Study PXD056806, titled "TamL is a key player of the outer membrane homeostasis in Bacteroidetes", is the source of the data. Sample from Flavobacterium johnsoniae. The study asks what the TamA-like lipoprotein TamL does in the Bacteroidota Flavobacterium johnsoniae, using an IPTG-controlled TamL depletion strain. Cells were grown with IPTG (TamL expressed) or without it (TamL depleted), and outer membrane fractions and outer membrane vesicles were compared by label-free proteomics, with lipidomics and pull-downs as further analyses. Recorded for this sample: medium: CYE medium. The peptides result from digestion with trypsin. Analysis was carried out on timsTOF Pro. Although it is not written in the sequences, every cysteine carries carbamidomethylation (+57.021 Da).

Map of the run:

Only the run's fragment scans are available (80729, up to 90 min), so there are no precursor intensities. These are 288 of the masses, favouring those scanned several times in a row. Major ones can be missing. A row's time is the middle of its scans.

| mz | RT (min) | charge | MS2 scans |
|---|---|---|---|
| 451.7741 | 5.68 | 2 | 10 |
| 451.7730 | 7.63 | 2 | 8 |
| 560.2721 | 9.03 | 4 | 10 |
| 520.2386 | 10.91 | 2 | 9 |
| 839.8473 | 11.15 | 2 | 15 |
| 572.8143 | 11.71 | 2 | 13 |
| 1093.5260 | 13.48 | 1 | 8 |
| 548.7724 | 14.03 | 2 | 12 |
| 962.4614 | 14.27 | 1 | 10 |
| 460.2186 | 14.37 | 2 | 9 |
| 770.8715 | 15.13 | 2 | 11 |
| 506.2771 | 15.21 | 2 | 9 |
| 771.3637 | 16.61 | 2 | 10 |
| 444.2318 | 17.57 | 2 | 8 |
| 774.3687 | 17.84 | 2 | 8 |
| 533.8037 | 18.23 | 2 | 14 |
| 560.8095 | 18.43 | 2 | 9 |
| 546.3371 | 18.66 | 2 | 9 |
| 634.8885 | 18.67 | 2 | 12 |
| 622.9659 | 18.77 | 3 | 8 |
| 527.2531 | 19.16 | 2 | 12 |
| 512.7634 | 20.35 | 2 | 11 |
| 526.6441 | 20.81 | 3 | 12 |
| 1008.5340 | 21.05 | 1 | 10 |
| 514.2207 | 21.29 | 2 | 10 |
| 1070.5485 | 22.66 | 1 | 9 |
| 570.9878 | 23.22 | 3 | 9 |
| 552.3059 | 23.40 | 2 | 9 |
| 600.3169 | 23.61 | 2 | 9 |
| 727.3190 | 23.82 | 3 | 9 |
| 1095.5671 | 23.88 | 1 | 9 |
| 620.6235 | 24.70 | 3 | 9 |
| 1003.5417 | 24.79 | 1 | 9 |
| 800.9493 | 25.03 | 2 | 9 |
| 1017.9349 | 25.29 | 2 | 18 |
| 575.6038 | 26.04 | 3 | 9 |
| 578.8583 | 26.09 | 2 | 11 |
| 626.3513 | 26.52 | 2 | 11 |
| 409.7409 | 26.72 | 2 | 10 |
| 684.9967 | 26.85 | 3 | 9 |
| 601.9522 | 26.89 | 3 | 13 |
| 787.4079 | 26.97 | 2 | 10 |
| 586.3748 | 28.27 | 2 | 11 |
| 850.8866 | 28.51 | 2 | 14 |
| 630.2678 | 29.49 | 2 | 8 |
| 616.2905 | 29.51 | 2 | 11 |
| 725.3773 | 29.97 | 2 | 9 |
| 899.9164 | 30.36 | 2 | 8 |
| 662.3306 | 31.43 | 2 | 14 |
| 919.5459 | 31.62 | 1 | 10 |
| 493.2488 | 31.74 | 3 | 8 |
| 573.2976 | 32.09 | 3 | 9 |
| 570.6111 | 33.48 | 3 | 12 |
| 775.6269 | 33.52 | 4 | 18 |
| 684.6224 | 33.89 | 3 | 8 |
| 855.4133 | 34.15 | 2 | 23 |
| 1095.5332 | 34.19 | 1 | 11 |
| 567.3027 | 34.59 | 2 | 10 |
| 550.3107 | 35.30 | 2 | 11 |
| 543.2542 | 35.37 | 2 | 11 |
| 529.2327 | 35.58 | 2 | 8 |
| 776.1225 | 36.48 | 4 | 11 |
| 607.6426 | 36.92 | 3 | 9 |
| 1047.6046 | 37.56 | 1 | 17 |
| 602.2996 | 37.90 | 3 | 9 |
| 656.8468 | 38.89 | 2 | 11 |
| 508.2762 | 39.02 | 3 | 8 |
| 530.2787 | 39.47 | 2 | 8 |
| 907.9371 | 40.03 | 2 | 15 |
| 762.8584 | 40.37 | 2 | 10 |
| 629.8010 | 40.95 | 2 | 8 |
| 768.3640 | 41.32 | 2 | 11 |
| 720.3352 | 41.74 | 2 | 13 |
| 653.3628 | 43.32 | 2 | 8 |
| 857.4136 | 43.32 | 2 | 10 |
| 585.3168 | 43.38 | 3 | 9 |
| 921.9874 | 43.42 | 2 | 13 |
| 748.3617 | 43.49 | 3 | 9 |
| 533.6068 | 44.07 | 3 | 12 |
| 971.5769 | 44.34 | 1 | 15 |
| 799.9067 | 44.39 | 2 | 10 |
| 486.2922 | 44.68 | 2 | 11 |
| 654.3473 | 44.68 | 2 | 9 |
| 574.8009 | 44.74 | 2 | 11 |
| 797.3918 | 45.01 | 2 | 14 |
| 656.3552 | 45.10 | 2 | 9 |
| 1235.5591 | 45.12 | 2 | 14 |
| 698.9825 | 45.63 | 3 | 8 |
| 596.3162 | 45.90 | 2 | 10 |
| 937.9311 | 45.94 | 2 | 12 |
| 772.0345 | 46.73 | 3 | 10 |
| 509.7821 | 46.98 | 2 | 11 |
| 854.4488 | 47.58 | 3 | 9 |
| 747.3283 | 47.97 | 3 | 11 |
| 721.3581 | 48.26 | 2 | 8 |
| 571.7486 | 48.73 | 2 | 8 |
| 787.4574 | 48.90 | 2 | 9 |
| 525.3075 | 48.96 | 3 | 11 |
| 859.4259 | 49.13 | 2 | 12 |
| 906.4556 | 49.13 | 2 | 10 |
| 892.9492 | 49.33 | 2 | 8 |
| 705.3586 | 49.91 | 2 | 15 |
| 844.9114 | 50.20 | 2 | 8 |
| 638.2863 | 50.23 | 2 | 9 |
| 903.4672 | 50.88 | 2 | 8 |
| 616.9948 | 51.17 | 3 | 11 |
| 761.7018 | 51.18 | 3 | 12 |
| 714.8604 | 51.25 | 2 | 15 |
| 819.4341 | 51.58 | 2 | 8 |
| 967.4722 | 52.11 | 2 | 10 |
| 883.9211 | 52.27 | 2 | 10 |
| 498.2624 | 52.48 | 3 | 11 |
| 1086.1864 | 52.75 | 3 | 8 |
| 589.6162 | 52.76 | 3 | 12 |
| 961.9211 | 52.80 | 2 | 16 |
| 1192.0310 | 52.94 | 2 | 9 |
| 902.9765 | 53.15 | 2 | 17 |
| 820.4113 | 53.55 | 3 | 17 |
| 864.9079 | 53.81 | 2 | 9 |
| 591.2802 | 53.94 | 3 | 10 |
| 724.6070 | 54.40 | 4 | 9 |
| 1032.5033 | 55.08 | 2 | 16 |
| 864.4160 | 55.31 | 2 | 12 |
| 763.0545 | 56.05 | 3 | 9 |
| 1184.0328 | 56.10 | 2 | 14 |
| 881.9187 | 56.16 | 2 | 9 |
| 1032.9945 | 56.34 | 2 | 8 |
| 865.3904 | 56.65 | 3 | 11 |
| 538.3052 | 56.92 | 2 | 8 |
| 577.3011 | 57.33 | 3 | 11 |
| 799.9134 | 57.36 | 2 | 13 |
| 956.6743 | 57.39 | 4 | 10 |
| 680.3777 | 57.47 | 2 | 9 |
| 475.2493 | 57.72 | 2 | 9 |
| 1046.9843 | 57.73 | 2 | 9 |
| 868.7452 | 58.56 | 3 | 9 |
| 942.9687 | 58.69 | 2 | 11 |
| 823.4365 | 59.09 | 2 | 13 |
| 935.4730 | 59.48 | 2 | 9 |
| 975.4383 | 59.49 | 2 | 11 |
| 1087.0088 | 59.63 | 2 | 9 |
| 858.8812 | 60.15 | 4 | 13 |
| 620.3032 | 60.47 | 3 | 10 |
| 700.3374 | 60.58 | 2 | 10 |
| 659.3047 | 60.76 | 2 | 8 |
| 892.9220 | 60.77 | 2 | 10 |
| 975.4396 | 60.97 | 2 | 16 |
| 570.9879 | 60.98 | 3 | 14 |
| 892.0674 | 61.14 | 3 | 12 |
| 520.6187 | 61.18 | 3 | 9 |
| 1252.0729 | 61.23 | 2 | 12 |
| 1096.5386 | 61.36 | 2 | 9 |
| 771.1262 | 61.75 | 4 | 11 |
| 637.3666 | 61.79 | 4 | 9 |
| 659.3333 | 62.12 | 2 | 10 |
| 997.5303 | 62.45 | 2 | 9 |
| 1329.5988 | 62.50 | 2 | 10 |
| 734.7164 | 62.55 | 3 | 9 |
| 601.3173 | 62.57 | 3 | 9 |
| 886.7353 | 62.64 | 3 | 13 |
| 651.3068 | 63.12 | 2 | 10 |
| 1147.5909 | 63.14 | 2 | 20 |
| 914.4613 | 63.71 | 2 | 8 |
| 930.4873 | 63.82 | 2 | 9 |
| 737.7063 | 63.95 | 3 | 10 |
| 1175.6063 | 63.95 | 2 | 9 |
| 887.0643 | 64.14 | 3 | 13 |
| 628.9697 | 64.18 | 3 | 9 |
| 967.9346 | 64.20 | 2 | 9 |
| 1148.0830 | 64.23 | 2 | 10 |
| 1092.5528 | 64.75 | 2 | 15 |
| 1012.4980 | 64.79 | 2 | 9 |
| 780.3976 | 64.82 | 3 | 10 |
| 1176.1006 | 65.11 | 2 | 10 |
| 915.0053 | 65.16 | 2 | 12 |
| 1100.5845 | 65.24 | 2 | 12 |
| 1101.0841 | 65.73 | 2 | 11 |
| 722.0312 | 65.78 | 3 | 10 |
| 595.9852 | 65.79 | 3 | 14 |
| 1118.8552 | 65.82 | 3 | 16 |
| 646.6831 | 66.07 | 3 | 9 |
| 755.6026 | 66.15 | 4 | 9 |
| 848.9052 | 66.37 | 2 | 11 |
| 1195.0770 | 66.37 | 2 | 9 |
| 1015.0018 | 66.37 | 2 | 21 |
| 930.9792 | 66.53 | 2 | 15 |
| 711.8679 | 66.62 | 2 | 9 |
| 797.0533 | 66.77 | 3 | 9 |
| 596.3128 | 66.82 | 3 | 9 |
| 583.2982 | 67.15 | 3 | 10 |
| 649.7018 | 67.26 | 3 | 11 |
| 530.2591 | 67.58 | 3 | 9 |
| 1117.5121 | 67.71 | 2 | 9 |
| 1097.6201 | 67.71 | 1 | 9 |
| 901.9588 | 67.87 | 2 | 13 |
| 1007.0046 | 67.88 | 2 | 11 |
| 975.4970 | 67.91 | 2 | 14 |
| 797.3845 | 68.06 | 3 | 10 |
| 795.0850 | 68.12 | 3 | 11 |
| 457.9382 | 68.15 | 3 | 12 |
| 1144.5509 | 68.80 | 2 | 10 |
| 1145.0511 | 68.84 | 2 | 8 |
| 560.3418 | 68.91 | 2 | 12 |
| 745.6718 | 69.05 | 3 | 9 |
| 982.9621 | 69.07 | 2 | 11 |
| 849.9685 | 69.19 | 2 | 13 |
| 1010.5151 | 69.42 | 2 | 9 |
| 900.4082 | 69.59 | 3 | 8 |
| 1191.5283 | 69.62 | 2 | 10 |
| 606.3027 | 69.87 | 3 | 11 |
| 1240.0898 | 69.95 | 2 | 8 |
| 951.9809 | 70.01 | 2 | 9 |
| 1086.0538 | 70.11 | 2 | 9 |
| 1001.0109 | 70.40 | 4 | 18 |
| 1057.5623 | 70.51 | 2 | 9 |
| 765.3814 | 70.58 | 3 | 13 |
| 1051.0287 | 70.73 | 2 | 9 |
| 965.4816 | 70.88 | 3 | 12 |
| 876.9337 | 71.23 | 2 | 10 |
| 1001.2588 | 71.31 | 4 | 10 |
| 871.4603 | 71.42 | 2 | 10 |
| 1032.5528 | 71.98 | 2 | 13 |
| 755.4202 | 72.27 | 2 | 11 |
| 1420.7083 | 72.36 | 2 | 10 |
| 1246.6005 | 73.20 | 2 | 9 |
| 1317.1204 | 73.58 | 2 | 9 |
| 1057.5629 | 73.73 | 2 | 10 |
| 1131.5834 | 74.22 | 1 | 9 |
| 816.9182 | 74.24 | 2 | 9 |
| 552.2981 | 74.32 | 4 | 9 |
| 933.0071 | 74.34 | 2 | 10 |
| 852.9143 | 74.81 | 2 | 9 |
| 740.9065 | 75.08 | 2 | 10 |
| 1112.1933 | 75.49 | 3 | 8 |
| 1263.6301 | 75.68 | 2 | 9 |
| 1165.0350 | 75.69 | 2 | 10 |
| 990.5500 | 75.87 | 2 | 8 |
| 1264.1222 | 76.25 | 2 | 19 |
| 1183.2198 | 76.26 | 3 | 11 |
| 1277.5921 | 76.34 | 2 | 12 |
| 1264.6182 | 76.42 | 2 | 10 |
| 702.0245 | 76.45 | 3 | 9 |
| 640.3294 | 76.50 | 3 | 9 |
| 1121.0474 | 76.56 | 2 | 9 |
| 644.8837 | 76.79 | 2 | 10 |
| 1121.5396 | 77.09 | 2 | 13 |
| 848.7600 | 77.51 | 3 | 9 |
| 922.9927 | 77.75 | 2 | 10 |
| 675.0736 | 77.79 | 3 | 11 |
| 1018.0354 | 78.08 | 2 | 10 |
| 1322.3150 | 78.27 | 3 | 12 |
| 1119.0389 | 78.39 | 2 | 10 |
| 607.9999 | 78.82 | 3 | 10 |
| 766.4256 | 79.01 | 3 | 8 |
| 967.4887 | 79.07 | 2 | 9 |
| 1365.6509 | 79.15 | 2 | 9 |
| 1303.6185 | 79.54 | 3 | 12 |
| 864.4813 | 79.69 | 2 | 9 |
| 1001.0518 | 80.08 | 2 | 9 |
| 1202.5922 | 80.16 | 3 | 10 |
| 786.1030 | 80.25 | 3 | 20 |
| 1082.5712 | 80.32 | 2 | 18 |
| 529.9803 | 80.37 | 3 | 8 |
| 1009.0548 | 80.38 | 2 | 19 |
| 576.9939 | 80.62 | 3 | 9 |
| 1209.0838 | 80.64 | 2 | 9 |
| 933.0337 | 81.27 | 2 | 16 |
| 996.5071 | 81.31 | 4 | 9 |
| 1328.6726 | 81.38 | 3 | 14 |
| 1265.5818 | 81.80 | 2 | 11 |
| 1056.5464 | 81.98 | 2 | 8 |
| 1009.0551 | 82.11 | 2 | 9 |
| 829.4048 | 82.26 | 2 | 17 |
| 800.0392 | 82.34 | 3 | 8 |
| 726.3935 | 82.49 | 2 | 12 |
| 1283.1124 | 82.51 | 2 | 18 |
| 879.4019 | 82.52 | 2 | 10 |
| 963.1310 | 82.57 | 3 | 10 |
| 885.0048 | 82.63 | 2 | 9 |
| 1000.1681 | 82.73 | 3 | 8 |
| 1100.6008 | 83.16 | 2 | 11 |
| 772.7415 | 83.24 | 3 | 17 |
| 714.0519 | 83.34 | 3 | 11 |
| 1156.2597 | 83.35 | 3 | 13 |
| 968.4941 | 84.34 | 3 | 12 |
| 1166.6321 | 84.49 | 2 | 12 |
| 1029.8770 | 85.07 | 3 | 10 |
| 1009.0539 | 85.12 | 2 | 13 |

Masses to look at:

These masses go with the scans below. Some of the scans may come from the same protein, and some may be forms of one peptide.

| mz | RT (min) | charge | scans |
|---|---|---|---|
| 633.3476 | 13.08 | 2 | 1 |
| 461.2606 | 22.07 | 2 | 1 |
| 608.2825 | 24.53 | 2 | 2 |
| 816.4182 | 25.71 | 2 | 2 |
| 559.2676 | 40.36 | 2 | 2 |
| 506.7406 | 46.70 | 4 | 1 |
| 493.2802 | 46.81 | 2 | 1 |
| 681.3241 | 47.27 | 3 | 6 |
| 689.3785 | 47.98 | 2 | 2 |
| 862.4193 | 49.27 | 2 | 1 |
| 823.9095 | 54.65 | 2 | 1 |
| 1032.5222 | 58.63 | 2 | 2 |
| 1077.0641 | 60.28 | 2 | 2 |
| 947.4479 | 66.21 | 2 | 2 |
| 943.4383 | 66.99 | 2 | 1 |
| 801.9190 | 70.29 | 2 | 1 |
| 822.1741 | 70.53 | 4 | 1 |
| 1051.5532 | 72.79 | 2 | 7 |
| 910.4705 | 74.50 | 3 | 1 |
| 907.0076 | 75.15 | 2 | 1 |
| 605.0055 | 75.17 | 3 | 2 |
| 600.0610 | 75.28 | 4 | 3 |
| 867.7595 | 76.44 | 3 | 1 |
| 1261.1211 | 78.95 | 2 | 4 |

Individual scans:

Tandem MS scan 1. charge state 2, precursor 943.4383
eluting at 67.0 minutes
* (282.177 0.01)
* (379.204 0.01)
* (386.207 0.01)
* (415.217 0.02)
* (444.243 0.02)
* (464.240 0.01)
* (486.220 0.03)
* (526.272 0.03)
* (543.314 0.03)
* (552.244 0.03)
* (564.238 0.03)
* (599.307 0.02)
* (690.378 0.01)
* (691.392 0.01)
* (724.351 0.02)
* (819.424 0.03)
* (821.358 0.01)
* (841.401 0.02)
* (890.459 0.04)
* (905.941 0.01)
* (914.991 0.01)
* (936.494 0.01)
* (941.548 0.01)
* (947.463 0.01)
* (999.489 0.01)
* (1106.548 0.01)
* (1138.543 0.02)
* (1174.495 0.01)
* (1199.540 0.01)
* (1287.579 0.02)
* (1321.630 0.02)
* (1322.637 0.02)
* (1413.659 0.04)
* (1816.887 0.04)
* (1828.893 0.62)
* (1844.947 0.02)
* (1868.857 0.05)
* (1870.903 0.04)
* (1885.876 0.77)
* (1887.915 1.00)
Proposed sequence: NIEEILTDHAWCEQK (90%)
From: tRNA-(Ms[2]io[6]A)-hydroxylase (SAMN05444388_104175, A0A1M5MIA4)
Marked peaks: 386.207 -> y3-H2O+, 486.220 -> b4+, 599.307 -> b5+, 821.358 -> y6+, 1174.495 -> y9+, 1287.579 -> y10+, 1322.637 -> b11+, 1885.876 -> parent+

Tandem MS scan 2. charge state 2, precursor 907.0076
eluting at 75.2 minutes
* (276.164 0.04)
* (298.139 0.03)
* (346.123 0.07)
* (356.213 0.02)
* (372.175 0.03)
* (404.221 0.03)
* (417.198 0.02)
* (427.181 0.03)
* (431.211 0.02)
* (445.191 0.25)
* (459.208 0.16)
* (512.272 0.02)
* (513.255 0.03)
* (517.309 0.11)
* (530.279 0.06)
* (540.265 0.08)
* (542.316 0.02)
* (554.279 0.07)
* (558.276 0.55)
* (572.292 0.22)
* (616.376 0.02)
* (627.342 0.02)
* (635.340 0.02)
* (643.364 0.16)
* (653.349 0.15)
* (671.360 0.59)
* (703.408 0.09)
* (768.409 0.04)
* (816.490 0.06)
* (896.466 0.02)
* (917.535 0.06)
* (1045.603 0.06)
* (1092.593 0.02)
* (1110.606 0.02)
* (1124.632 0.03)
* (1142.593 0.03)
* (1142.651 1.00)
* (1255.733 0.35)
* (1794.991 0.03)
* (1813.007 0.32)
Proposed sequence: VSEEILPQTLSVLQTR (99%)
From: Glycine dehydrogenase (decarboxylating) (gcvP, A5FMT0)
Marked peaks: 276.164 -> y2+, 298.139 -> b3-H2O+, 346.123 -> int SEE, 372.175 -> int EEI, 404.221 -> y3+, 417.198 -> a4+, 427.181 -> b4-H2O+, 445.191 -> b4+, 459.208 -> int SEEI, 517.309 -> y4+, 530.279 -> a5+, 540.265 -> b5-H2O+, 558.276 -> b5+, 616.376 -> y5+, 643.364 -> a6+, 653.349 -> b6-H2O+, 671.360 -> b6+, 703.408 -> y6+, 768.409 -> b7+, 816.490 -> y7+, 896.466 -> b8+, 917.535 -> y8+, 1045.603 -> y9+, 1092.593 -> b10-H2O+, 1110.606 -> b10+, 1124.632 -> y10-H2O+, 1142.651 -> y10+, 1255.733 -> y11+, 1813.007 -> parent+

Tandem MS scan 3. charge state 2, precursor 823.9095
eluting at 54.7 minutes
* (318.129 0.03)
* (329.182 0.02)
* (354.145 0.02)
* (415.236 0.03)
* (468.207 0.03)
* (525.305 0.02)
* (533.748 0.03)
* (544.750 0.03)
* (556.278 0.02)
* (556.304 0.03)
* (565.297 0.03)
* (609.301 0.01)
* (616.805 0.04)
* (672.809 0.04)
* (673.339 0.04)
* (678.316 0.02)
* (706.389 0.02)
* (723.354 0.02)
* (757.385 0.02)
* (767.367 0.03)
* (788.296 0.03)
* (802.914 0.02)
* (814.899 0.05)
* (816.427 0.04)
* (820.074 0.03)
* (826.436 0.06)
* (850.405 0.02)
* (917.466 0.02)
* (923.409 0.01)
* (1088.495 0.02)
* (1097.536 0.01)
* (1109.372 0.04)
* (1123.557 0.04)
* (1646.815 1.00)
Proposed sequence: IGMLHGNSMFANAGVK (90%)
From: Candidate beta-glycosidase Glycoside hydrolase family 3 (Fjoh_0775, A5FLV3)
Marked peaks: 415.236 -> b4+, 544.750 -> b10++, 616.805 -> y12++, 672.809 -> b13++, 673.339 -> y13++, 706.389 -> y7+, 723.354 -> b7+, 767.367 -> y15++, 814.899 -> parent-H2O++, 923.409 -> b9-H2O+, 1088.495 -> b10+, 1646.815 -> parent+

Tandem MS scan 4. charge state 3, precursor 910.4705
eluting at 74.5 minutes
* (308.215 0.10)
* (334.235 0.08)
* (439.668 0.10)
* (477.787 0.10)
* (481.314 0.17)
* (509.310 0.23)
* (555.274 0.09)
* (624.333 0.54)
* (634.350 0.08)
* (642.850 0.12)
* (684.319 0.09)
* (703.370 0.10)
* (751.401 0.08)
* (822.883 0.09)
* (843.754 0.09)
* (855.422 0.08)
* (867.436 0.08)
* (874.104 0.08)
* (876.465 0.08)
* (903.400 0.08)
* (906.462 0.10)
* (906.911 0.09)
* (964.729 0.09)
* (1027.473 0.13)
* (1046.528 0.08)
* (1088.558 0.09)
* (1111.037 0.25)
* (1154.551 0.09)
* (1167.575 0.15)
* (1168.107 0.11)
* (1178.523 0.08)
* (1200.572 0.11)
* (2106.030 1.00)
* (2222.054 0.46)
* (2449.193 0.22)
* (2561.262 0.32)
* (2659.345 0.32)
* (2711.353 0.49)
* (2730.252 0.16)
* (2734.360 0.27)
Proposed sequence: APLNLDPAMTEYEFANHIQELGKK (60%)
From: Glycine dehydrogenase (decarboxylating) (gcvP, A5FMT0), if the peptide is right
Marked peaks: 481.314 -> a5+, 509.310 -> b5+, 624.333 -> b6+, 634.350 -> y11-NH3++, 642.850 -> y11++, 703.370 -> b7-H2O+, 1111.037 -> y19++, 1167.575 -> y20++, 2106.030 -> y18+, 2561.262 -> y22+

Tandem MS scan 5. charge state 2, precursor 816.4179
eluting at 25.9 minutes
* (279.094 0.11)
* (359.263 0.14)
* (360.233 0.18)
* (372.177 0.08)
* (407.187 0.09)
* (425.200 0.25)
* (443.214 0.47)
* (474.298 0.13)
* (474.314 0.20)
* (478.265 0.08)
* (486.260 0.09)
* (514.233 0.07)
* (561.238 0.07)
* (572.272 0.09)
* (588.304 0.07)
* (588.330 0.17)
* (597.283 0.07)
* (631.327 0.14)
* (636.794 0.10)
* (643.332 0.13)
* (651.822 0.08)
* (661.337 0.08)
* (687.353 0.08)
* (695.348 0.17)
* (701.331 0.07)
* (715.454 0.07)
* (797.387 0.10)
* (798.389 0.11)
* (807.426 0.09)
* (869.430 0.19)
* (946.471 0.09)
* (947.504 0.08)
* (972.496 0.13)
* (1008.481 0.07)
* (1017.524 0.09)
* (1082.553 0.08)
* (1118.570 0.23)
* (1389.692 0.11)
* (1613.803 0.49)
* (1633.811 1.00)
Proposed sequence: EIEAATADDKNN[+0.9840]VLK (80%); alternatively EIEAATADDKN[+0.9840]NVLK (5%)
From: Glycine dehydrogenase (decarboxylating) (gcvP, A5FMT0)
Marked peaks, assuming the first: 359.263 -> y3+, 372.177 -> b3+, 425.200 -> b4-H2O+, 443.214 -> b4+, 474.298 -> y4+, 514.233 -> b10-NH3++, 588.330 -> y5+, 597.283 -> b6-H2O+, 695.348 -> y13++, 946.471 -> y8+, 1017.524 -> y9+, 1118.570 -> y10+, 1389.692 -> y13+

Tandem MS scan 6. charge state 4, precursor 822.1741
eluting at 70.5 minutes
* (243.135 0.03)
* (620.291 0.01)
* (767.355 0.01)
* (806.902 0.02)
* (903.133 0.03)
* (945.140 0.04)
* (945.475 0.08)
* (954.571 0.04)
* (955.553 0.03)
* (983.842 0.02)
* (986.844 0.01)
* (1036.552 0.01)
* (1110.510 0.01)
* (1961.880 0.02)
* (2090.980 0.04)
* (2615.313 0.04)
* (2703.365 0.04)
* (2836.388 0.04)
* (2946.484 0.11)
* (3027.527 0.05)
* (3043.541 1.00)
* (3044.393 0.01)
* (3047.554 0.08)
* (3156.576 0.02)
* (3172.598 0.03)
Proposed sequence: not identified

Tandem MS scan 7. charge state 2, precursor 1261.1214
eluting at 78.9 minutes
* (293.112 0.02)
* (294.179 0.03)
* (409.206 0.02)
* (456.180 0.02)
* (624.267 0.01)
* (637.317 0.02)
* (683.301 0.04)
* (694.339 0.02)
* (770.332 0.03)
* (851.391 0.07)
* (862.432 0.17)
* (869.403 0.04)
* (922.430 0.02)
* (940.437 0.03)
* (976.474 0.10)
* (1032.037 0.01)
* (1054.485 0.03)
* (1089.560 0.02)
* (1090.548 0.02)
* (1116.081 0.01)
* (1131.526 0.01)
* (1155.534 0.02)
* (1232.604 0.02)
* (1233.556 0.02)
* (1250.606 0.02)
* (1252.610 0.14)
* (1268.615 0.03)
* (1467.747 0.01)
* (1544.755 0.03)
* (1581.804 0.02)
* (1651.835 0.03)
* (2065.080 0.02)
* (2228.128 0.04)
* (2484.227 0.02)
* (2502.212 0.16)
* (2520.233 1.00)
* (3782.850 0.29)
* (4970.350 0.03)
Proposed sequence: no reliable match
Part of the spectrum fits: EYYLNSVANTIYLNPAGDLDFK, 2+, precursor 1260.62. Ions: 293.112 -> b2+, 294.179 -> y2+, 409.206 -> y3+, 456.180 -> b3+, 637.317 -> y5+, 683.301 -> b5+, 694.339 -> y6+, 770.332 -> b6+, 862.432 -> y8+, 869.403 -> b7+, 940.437 -> b8+, 976.474 -> y9+, 1054.485 -> b9+, 1089.560 -> y10+, 1155.534 -> b10+, 1268.615 -> b11+, 1544.755 -> b13+, 1651.835 -> y15+, 2228.128 -> y20+

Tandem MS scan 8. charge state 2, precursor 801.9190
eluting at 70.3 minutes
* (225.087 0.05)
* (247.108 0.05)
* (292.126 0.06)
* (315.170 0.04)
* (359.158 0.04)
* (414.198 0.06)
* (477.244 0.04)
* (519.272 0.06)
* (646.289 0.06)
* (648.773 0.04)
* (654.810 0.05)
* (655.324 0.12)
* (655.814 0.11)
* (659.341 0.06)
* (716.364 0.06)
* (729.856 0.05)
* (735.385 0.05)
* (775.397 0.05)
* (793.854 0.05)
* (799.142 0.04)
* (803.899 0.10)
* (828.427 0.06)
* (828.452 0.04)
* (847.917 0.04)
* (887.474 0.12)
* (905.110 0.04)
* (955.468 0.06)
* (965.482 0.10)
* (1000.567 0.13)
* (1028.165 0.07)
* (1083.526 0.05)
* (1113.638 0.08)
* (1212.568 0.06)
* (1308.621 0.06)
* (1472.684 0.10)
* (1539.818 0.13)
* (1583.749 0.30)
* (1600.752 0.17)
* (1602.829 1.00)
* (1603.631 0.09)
Proposed sequence: DKDMLLSPAINMVR (90%)
From: Candidate beta-glycosidase Glycoside hydrolase family 3 (Fjoh_0775, A5FLV3)
Marked peaks: 359.158 -> b3+, 477.244 -> b9-H2O++, 519.272 -> y4+, 716.364 -> b6+, 887.474 -> y8+, 1000.567 -> y9+, 1113.638 -> y10+, 1602.829 -> parent+

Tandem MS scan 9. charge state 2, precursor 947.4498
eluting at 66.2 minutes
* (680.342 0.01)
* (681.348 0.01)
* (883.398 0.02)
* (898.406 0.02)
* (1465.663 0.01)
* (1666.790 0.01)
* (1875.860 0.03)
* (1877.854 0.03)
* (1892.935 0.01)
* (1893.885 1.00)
Proposed sequence: DLSLNHSMISLGSCTMK (90%)
From: Glycine dehydrogenase (decarboxylating) (gcvP, A5FMT0)
Marked peaks: 680.342 -> b6+, 883.398 -> y8+, 898.406 -> b8+, 1465.663 -> y13+, 1893.885 -> parent+

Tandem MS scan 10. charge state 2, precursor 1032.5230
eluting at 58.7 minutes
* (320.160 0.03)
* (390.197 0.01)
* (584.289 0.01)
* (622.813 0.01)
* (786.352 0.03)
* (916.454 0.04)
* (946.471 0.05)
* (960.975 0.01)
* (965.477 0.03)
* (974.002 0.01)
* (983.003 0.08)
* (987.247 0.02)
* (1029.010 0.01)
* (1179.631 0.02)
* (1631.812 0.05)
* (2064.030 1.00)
Proposed sequence: TFAIPHGGGGPGVGPICVNEK (60%)
From: Glycine dehydrogenase (decarboxylating) (gcvP, A5FMT0), if the peptide is right
Marked peaks: 320.160 -> b3+, 390.197 -> y3+, 916.454 -> y8+, 1631.812 -> y17+, 2064.030 -> parent+

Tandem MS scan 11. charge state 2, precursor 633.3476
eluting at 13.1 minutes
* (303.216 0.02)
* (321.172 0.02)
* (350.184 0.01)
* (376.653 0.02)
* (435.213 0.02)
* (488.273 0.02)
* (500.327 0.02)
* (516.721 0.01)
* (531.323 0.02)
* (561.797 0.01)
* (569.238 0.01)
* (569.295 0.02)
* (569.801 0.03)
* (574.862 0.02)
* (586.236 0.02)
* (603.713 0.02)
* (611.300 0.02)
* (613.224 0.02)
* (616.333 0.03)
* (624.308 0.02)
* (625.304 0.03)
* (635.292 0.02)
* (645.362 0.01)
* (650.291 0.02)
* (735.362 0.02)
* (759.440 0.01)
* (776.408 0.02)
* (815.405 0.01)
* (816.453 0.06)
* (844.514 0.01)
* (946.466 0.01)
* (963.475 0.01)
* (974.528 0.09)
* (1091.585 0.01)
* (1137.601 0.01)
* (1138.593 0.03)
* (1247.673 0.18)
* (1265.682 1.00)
Proposed sequence: KYGTGIDVEKR (99%)
From: tRNA-(Ms[2]io[6]A)-hydroxylase (SAMN05444388_104175, A0A1M5MIA4)
Marked peaks: 303.216 -> y2+, 531.323 -> y4+, 569.295 -> y10++, 735.362 -> b7+, 759.440 -> y6+, 816.453 -> y7+, 946.466 -> b9-NH3+, 963.475 -> b9+, 974.528 -> y9+, 1091.585 -> b10+, 1137.601 -> y10+, 1265.682 -> parent+

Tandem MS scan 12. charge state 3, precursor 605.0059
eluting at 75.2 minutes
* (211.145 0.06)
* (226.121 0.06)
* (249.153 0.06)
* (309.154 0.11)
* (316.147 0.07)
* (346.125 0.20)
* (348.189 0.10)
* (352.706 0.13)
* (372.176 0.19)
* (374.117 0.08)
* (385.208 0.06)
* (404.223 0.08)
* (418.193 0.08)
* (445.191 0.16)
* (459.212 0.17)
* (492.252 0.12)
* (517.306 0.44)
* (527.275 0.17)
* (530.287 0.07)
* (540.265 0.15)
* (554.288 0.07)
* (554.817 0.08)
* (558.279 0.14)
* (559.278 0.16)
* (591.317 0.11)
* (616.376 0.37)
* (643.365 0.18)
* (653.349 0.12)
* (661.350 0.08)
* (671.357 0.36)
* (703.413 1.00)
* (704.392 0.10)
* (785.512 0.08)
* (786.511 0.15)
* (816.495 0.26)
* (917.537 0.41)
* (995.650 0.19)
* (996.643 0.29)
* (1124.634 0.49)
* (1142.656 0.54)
The same neutral mass as scan 2, at another charge and at about the same time. The peaks in common include that scan's b6+, y3+, y4+, y5+, y6+, y7+, y8+ and y10+.
Proposed sequence: VSEEILPQTLSVLQTR (99%)
From: Glycine dehydrogenase (decarboxylating) (gcvP, A5FMT0)
Marked peaks: 316.147 -> b3+, 346.125 -> int SEE, 372.176 -> int EEI, 404.223 -> y3+, 445.191 -> b4+, 517.306 -> y4+, 540.265 -> b5-H2O+, 558.279 -> b5+, 616.376 -> y5+, 643.365 -> a6+, 653.349 -> b6-H2O+, 671.357 -> b6+, 703.413 -> y6+, 816.495 -> y7+, 917.537 -> y8+, 1124.634 -> y10-H2O+, 1142.656 -> y10+

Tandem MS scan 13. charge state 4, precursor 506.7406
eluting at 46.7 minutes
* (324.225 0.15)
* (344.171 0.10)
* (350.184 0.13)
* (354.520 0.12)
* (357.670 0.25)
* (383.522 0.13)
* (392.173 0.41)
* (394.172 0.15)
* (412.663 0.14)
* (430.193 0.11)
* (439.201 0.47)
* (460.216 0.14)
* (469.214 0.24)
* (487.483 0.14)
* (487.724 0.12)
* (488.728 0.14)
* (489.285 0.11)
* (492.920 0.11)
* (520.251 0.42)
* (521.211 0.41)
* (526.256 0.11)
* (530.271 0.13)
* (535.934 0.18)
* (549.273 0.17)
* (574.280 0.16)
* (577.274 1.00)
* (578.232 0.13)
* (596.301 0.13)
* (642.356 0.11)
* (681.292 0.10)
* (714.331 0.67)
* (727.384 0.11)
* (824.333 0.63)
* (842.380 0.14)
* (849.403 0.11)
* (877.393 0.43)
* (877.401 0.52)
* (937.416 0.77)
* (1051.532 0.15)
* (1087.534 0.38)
Proposed sequence: SRFEGHYPILYT[-18.0106]GECGR (85%)
From: Glycine dehydrogenase (decarboxylating) (gcvP, A5FMT0)
Marked peaks: 324.225 -> int PIL, 357.670 -> b6++, 392.173 -> y3+, 412.663 -> y7++, 430.193 -> b7-H2O++, 439.201 -> b7++, 469.214 -> y8++, 487.724 -> b8++, 520.251 -> b4+, 521.211 -> y4+, 574.280 -> y10++, 577.274 -> b5+, 578.232 -> y5+, 714.331 -> b6+, 824.333 -> y7+, 849.403 -> a7+, 877.393 -> b7+, 937.416 -> y8+, 1087.534 -> b9+

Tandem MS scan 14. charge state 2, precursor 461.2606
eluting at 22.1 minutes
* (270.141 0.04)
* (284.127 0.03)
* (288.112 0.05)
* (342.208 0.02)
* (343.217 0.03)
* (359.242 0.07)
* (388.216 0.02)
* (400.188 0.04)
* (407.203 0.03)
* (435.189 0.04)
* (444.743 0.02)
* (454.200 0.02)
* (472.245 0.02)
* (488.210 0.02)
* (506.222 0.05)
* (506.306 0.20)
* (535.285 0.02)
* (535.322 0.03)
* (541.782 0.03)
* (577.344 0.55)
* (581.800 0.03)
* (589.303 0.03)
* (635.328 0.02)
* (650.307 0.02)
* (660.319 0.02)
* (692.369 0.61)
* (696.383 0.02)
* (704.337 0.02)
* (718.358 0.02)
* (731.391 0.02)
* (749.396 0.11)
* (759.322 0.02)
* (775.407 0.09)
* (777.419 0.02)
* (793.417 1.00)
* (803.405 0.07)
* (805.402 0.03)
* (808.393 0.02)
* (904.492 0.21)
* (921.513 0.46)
Proposed sequence: KTDAFALR (99%)
From: Glycine dehydrogenase (decarboxylating) (gcvP, A5FMT0)
Marked peaks: 342.208 -> y3-NH3+, 359.242 -> y3+, 435.189 -> int TDAF, 506.306 -> y4+, 577.344 -> y5+, 692.369 -> y6+, 775.407 -> y7-H2O+, 793.417 -> y7+, 921.513 -> parent+

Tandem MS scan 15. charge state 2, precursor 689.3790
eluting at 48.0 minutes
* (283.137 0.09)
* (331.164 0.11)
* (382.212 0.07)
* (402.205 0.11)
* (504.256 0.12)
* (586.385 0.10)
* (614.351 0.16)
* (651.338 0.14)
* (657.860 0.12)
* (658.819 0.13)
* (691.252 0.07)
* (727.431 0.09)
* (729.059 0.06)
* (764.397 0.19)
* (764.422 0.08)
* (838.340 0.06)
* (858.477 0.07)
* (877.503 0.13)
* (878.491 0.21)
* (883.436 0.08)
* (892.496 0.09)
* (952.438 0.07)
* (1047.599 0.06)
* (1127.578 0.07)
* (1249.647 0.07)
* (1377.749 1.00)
Proposed sequence: KSDVAIIFAGSNR (99%)
From: Candidate beta-glycosidase Glycoside hydrolase family 3 (Fjoh_0775, A5FLV3)
Marked peaks: 331.164 -> b3+, 504.256 -> y5+, 614.351 -> b6+, 727.431 -> b7+, 764.397 -> y7+, 877.503 -> y8+, 1047.599 -> y10+, 1249.647 -> y12+, 1377.749 -> parent+

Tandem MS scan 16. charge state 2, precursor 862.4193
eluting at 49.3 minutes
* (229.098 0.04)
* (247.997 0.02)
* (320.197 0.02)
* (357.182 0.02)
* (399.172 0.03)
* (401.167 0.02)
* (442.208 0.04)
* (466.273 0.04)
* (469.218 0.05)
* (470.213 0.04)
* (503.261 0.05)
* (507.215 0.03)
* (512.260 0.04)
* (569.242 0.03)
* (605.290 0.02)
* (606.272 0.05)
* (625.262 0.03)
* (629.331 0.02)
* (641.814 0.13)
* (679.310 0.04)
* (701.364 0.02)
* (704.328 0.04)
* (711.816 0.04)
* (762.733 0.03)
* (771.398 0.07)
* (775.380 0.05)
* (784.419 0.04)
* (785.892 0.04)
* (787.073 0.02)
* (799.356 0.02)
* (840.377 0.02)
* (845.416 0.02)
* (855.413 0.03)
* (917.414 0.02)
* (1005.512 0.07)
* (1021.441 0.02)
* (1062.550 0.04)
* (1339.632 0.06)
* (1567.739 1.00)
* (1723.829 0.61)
Proposed sequence: GVPMGYGGPHAAYFATK (99%)
From: Glycine dehydrogenase (decarboxylating) (gcvP, A5FMT0)
Marked peaks: 442.208 -> b5+, 466.273 -> y4+, 503.261 -> y9++, 629.331 -> y5+, 641.814 -> y12++, 771.398 -> y7+, 775.380 -> y15-H2O++, 1005.512 -> y9+, 1062.550 -> y10+, 1339.632 -> y13+, 1567.739 -> y15+, 1723.829 -> parent+

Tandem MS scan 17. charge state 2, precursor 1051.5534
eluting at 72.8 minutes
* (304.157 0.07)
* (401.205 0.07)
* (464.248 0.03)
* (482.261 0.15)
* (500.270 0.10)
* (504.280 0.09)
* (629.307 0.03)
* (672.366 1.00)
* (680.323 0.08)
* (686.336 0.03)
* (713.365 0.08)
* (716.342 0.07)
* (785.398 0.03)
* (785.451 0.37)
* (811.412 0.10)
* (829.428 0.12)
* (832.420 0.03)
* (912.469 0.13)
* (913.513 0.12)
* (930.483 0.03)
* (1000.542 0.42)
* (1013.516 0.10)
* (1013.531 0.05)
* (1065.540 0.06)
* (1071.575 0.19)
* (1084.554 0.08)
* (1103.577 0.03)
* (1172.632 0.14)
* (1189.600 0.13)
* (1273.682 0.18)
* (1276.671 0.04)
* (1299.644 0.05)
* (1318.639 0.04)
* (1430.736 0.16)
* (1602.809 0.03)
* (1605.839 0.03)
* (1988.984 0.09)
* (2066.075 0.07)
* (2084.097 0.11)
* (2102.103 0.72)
Proposed sequence: EAVTVSELTTASQLPASLER (99%)
From: Glycine dehydrogenase (decarboxylating) (gcvP, A5FMT0)
Marked peaks: 304.157 -> y2+, 401.205 -> b4+, 482.261 -> b5-H2O+, 500.270 -> b5+, 504.280 -> y4+, 672.366 -> y6+, 716.342 -> b7+, 785.451 -> y7+, 811.412 -> b8-H2O+, 829.428 -> b8+, 912.469 -> b9-H2O+, 913.513 -> y8+, 930.483 -> b9+, 1000.542 -> y9+, 1013.516 -> b10-H2O+, 1071.575 -> y10+, 1084.554 -> b11-H2O+, 1172.632 -> y11+, 1189.600 -> b12+, 1273.682 -> y12+, 1299.644 -> b13-H2O+, 1430.736 -> b14+, 1602.809 -> y15+, 2102.103 -> parent+

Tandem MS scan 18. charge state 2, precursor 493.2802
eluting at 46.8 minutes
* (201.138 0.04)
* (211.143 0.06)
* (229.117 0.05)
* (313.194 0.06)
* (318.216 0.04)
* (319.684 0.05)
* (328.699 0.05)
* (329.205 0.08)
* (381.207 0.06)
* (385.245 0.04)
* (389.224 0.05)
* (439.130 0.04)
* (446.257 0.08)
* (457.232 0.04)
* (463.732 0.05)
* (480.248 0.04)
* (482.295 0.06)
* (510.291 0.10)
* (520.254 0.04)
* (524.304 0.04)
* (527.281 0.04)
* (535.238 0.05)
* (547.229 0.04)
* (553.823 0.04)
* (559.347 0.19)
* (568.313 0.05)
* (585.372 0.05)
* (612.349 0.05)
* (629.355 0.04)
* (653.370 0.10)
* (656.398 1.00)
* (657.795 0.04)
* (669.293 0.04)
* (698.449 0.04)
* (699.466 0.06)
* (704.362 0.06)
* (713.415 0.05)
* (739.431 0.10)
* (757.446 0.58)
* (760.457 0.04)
Proposed sequence: EVTPLEGLK (99%)
From: Candidate beta-glycosidase Glycoside hydrolase family 3 (Fjoh_0775, A5FLV3)
Marked peaks: 211.143 -> int PL, 229.117 -> b2+, 328.699 -> y6++, 446.257 -> y4+, 510.291 -> int PLEGL, 559.347 -> y5+, 656.398 -> y6+, 739.431 -> y7-H2O+, 757.446 -> y7+

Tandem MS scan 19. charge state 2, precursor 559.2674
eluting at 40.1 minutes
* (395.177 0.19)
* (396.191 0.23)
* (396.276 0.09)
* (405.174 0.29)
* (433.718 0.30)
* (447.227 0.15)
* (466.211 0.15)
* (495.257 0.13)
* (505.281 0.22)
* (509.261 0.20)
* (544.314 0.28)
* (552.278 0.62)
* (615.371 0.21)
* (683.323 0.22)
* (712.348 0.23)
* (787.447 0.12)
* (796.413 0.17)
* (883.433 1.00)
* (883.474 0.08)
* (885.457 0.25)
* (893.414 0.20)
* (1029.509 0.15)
Proposed sequence: AYSIMGAYNK (99%)
From: Candidate beta-glycosidase Glycoside hydrolase family 3 (Fjoh_0775, A5FLV3)
Marked peaks: 495.257 -> y4+, 552.278 -> y5+, 683.323 -> y6+, 796.413 -> y7+, 883.433 -> y8+

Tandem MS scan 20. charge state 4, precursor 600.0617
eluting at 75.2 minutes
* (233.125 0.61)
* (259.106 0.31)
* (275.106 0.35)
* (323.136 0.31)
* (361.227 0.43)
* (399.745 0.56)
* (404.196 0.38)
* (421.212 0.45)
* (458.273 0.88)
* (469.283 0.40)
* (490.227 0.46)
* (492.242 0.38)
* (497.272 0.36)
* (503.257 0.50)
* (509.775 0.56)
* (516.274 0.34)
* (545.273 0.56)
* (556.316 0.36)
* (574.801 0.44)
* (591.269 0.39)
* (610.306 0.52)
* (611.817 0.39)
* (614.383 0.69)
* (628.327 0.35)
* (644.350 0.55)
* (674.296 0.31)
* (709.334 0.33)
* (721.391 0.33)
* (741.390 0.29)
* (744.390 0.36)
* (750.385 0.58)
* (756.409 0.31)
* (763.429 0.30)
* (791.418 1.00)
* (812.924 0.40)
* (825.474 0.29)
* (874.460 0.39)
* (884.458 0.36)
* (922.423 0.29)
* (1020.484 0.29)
Proposed sequence: EKAAYPLEYIADNKFWPSVR (90%)
From: Glycine dehydrogenase (decarboxylating) (gcvP, A5FMT0)
Marked peaks: 458.273 -> y4+, 545.273 -> b5-H2O+, 574.801 -> y9++, 610.306 -> y10++, 644.350 -> y5+, 791.418 -> y6+, 812.924 -> y13++, 884.458 -> b8-H2O+

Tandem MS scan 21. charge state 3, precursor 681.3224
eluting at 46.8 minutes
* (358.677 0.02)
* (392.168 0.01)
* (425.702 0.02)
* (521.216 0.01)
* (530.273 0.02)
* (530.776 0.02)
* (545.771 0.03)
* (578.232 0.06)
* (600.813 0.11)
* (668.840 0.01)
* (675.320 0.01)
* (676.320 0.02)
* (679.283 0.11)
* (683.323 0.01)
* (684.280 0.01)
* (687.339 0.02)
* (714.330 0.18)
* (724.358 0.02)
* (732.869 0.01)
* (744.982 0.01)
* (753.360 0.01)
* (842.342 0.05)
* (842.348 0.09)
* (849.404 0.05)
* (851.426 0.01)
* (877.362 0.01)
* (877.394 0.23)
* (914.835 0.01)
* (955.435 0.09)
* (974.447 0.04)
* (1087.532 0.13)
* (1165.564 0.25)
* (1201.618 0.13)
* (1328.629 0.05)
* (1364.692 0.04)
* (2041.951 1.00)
Compared with scan 13, this peptide measures about 18.01 Da heavier. Recurring here: scan 13's b6+, b7+, b9+, y3+, y4+ and y5+. Shifted by that mass: that scan's y7+ to 842.348, y8+ to 955.435.
Proposed sequence: SRFEGHYPILYTGECGR (99%)
From: Glycine dehydrogenase (decarboxylating) (gcvP, A5FMT0)
Marked peaks: 392.168 -> y3+, 521.216 -> y4+, 578.232 -> y5+, 600.813 -> b10++, 675.320 -> parent-H2O+++, 679.283 -> y6+, 714.330 -> b6+, 724.358 -> b12-NH3++, 732.869 -> b12++, 842.348 -> y7+, 849.404 -> a7+, 877.394 -> b7+, 955.435 -> y8+, 974.447 -> b8+, 1087.532 -> b9+, 1165.564 -> y10+, 1328.629 -> y11+, 2041.951 -> parent+

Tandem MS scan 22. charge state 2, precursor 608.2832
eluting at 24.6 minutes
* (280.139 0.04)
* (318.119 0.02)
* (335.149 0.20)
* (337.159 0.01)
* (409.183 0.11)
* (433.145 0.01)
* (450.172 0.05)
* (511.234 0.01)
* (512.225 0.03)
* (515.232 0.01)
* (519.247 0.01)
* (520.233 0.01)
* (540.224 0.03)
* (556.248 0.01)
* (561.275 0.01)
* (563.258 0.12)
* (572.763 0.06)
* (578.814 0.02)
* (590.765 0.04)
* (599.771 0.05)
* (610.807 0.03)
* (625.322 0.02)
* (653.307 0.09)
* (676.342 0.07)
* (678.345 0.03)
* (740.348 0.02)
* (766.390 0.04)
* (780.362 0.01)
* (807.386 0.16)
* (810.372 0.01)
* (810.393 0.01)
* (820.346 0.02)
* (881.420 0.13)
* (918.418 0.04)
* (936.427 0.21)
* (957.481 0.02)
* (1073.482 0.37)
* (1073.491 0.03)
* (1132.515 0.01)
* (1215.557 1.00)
Proposed sequence: AAHEMILDCR (99%)
From: Glycine dehydrogenase (decarboxylating) (gcvP, A5FMT0)
Marked peaks: 280.139 -> b3+, 318.119 -> y2-NH3+, 335.149 -> y2+, 409.183 -> b4+, 433.145 -> y3-NH3+, 450.172 -> y3+, 511.234 -> int HEMI, 512.225 -> b9-H2O++, 540.224 -> b5+, 563.258 -> y4+, 572.763 -> y9++, 599.771 -> parent-NH3++, 653.307 -> b6+, 676.342 -> y5+, 766.390 -> b7+, 807.386 -> y6+, 881.420 -> b8+, 918.418 -> y7-H2O+, 936.427 -> y7+, 1073.491 -> y8+, 1215.557 -> parent+

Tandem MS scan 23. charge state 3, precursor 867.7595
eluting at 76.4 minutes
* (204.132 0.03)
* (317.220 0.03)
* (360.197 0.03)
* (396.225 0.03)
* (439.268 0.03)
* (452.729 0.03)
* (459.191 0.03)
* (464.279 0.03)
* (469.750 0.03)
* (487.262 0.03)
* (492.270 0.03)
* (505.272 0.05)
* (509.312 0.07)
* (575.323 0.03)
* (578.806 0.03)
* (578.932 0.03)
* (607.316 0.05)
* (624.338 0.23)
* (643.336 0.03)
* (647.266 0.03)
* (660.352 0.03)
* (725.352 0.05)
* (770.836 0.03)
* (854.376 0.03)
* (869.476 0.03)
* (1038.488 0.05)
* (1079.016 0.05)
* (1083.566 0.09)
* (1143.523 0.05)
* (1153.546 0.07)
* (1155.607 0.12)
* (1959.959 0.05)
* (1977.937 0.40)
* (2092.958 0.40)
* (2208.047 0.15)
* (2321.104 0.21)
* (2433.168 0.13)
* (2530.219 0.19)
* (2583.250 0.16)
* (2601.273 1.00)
Proposed sequence: APLNLDPAMTEYEFANHIQELGK (99%)
From: Glycine dehydrogenase (decarboxylating) (gcvP, A5FMT0)
Marked peaks: 204.132 -> y2+, 317.220 -> y3+, 396.225 -> b4+, 469.750 -> y8++, 505.272 -> y9++, 509.312 -> b5+, 578.806 -> y10++, 607.316 -> b6-NH3+, 624.338 -> b6+, 643.336 -> y11++, 1038.488 -> y18-NH3++, 1153.546 -> b11+, 1959.959 -> y17-H2O+, 1977.937 -> y17+, 2092.958 -> y18+, 2433.168 -> y21+, 2530.219 -> y22+, 2601.273 -> parent+

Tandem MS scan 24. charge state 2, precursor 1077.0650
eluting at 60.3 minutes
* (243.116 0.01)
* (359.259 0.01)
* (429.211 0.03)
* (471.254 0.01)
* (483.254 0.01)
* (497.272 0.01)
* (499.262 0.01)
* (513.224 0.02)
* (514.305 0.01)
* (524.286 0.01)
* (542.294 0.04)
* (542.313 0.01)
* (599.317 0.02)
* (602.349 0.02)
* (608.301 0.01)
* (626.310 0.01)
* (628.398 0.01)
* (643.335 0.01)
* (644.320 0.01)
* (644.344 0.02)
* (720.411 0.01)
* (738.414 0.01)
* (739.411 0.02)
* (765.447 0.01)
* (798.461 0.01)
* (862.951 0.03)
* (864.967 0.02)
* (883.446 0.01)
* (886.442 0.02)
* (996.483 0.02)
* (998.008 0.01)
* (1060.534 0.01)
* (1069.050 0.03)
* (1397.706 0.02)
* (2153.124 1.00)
Proposed sequence: AATNAITIITNNSEHQDLVK (90%)
From: tRNA-(Ms[2]io[6]A)-hydroxylase (SAMN05444388_104175, A0A1M5MIA4)
Marked peaks: 359.259 -> y3+, 429.211 -> b5+, 524.286 -> b6-H2O+, 542.294 -> b6+, 602.349 -> y5+, 626.310 -> b7-NH3+, 643.335 -> b7+, 738.414 -> b8-H2O+, 739.411 -> y6+, 862.951 -> y15++, 1397.706 -> y12+, 2153.124 -> parent+

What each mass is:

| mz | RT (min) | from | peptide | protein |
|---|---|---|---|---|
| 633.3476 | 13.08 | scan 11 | KYGTGIDVEKR | tRNA-(Ms[2]io[6]A)-hydroxylase (A0A1M5MIA4) |
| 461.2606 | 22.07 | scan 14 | KTDAFALR | gcvP |
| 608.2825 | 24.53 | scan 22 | AAHEMILDCR | gcvP |
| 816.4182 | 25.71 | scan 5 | EIEAATADDKNN[+0.9840]VLK (site uncertain) | gcvP |
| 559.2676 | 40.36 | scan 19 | AYSIMGAYNK | Candidate beta-glycosidase Glycoside hydrolase family 3 (A5FLV3) |
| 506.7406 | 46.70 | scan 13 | SRFEGHYPILYT[-18.0106]GECGR | gcvP |
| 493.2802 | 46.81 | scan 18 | EVTPLEGLK | Candidate beta-glycosidase Glycoside hydrolase family 3 (A5FLV3) |
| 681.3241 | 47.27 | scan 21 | SRFEGHYPILYTGECGR | gcvP |
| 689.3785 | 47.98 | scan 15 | KSDVAIIFAGSNR | Candidate beta-glycosidase Glycoside hydrolase family 3 (A5FLV3) |
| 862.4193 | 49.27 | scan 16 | GVPMGYGGPHAAYFATK | gcvP |
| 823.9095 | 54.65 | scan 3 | IGMLHGNSMFANAGVK | Candidate beta-glycosidase Glycoside hydrolase family 3 (A5FLV3) |
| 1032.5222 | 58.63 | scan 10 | TFAIPHGGGGPGVGPICVNEK (uncertain) | gcvP, if the peptide is right |
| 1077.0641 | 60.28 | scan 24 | AATNAITIITNNSEHQDLVK | tRNA-(Ms[2]io[6]A)-hydroxylase (A0A1M5MIA4) |
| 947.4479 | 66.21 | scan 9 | DLSLNHSMISLGSCTMK | gcvP |
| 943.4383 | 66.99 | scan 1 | NIEEILTDHAWCEQK | tRNA-(Ms[2]io[6]A)-hydroxylase (A0A1M5MIA4) |
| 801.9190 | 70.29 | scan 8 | DKDMLLSPAINMVR | Candidate beta-glycosidase Glycoside hydrolase family 3 (A5FLV3) |
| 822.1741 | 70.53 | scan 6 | no label | - |
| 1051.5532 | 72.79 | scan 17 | EAVTVSELTTASQLPASLER | gcvP |
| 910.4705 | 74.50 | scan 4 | APLNLDPAMTEYEFANHIQELGKK (uncertain) | gcvP, if the peptide is right |
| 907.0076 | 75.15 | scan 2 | VSEEILPQTLSVLQTR | gcvP |
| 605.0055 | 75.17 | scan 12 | VSEEILPQTLSVLQTR | gcvP |
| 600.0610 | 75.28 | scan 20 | EKAAYPLEYIADNKFWPSVR | gcvP |
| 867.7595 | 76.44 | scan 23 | APLNLDPAMTEYEFANHIQELGK | gcvP |
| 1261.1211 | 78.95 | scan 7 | no label | - |

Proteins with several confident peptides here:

- Scans 1, 11 and 24: 3 peptides of tRNA-(Ms[2]io[6]A)-hydroxylase (SAMN05444388_104175, A0A1M5MIA4). These scans cover residues 21-55 and 164-174 of its 197 residues.
- Scans 2, 5, 9, 12, 13, 14, 16, 17, 20, 21, 22 and 23: 10 peptides of Glycine dehydrogenase (decarboxylating) (gcvP, A5FMT0). These scans cover residues 2-9, 46-68, 171-186, 270-286, 442-461, 491-507, 785-811, 871-885 and 906-925 of its 949 residues. Scans 4 and 10 may belong here too.
- Scans 3, 8, 15, 18 and 19: 5 peptides of Candidate beta-glycosidase Glycoside hydrolase family 3 (Fjoh_0775, A5FLV3). These scans cover residues 63-78, 146-159, 238-247, 414-422 and 477-489 of its 745 residues.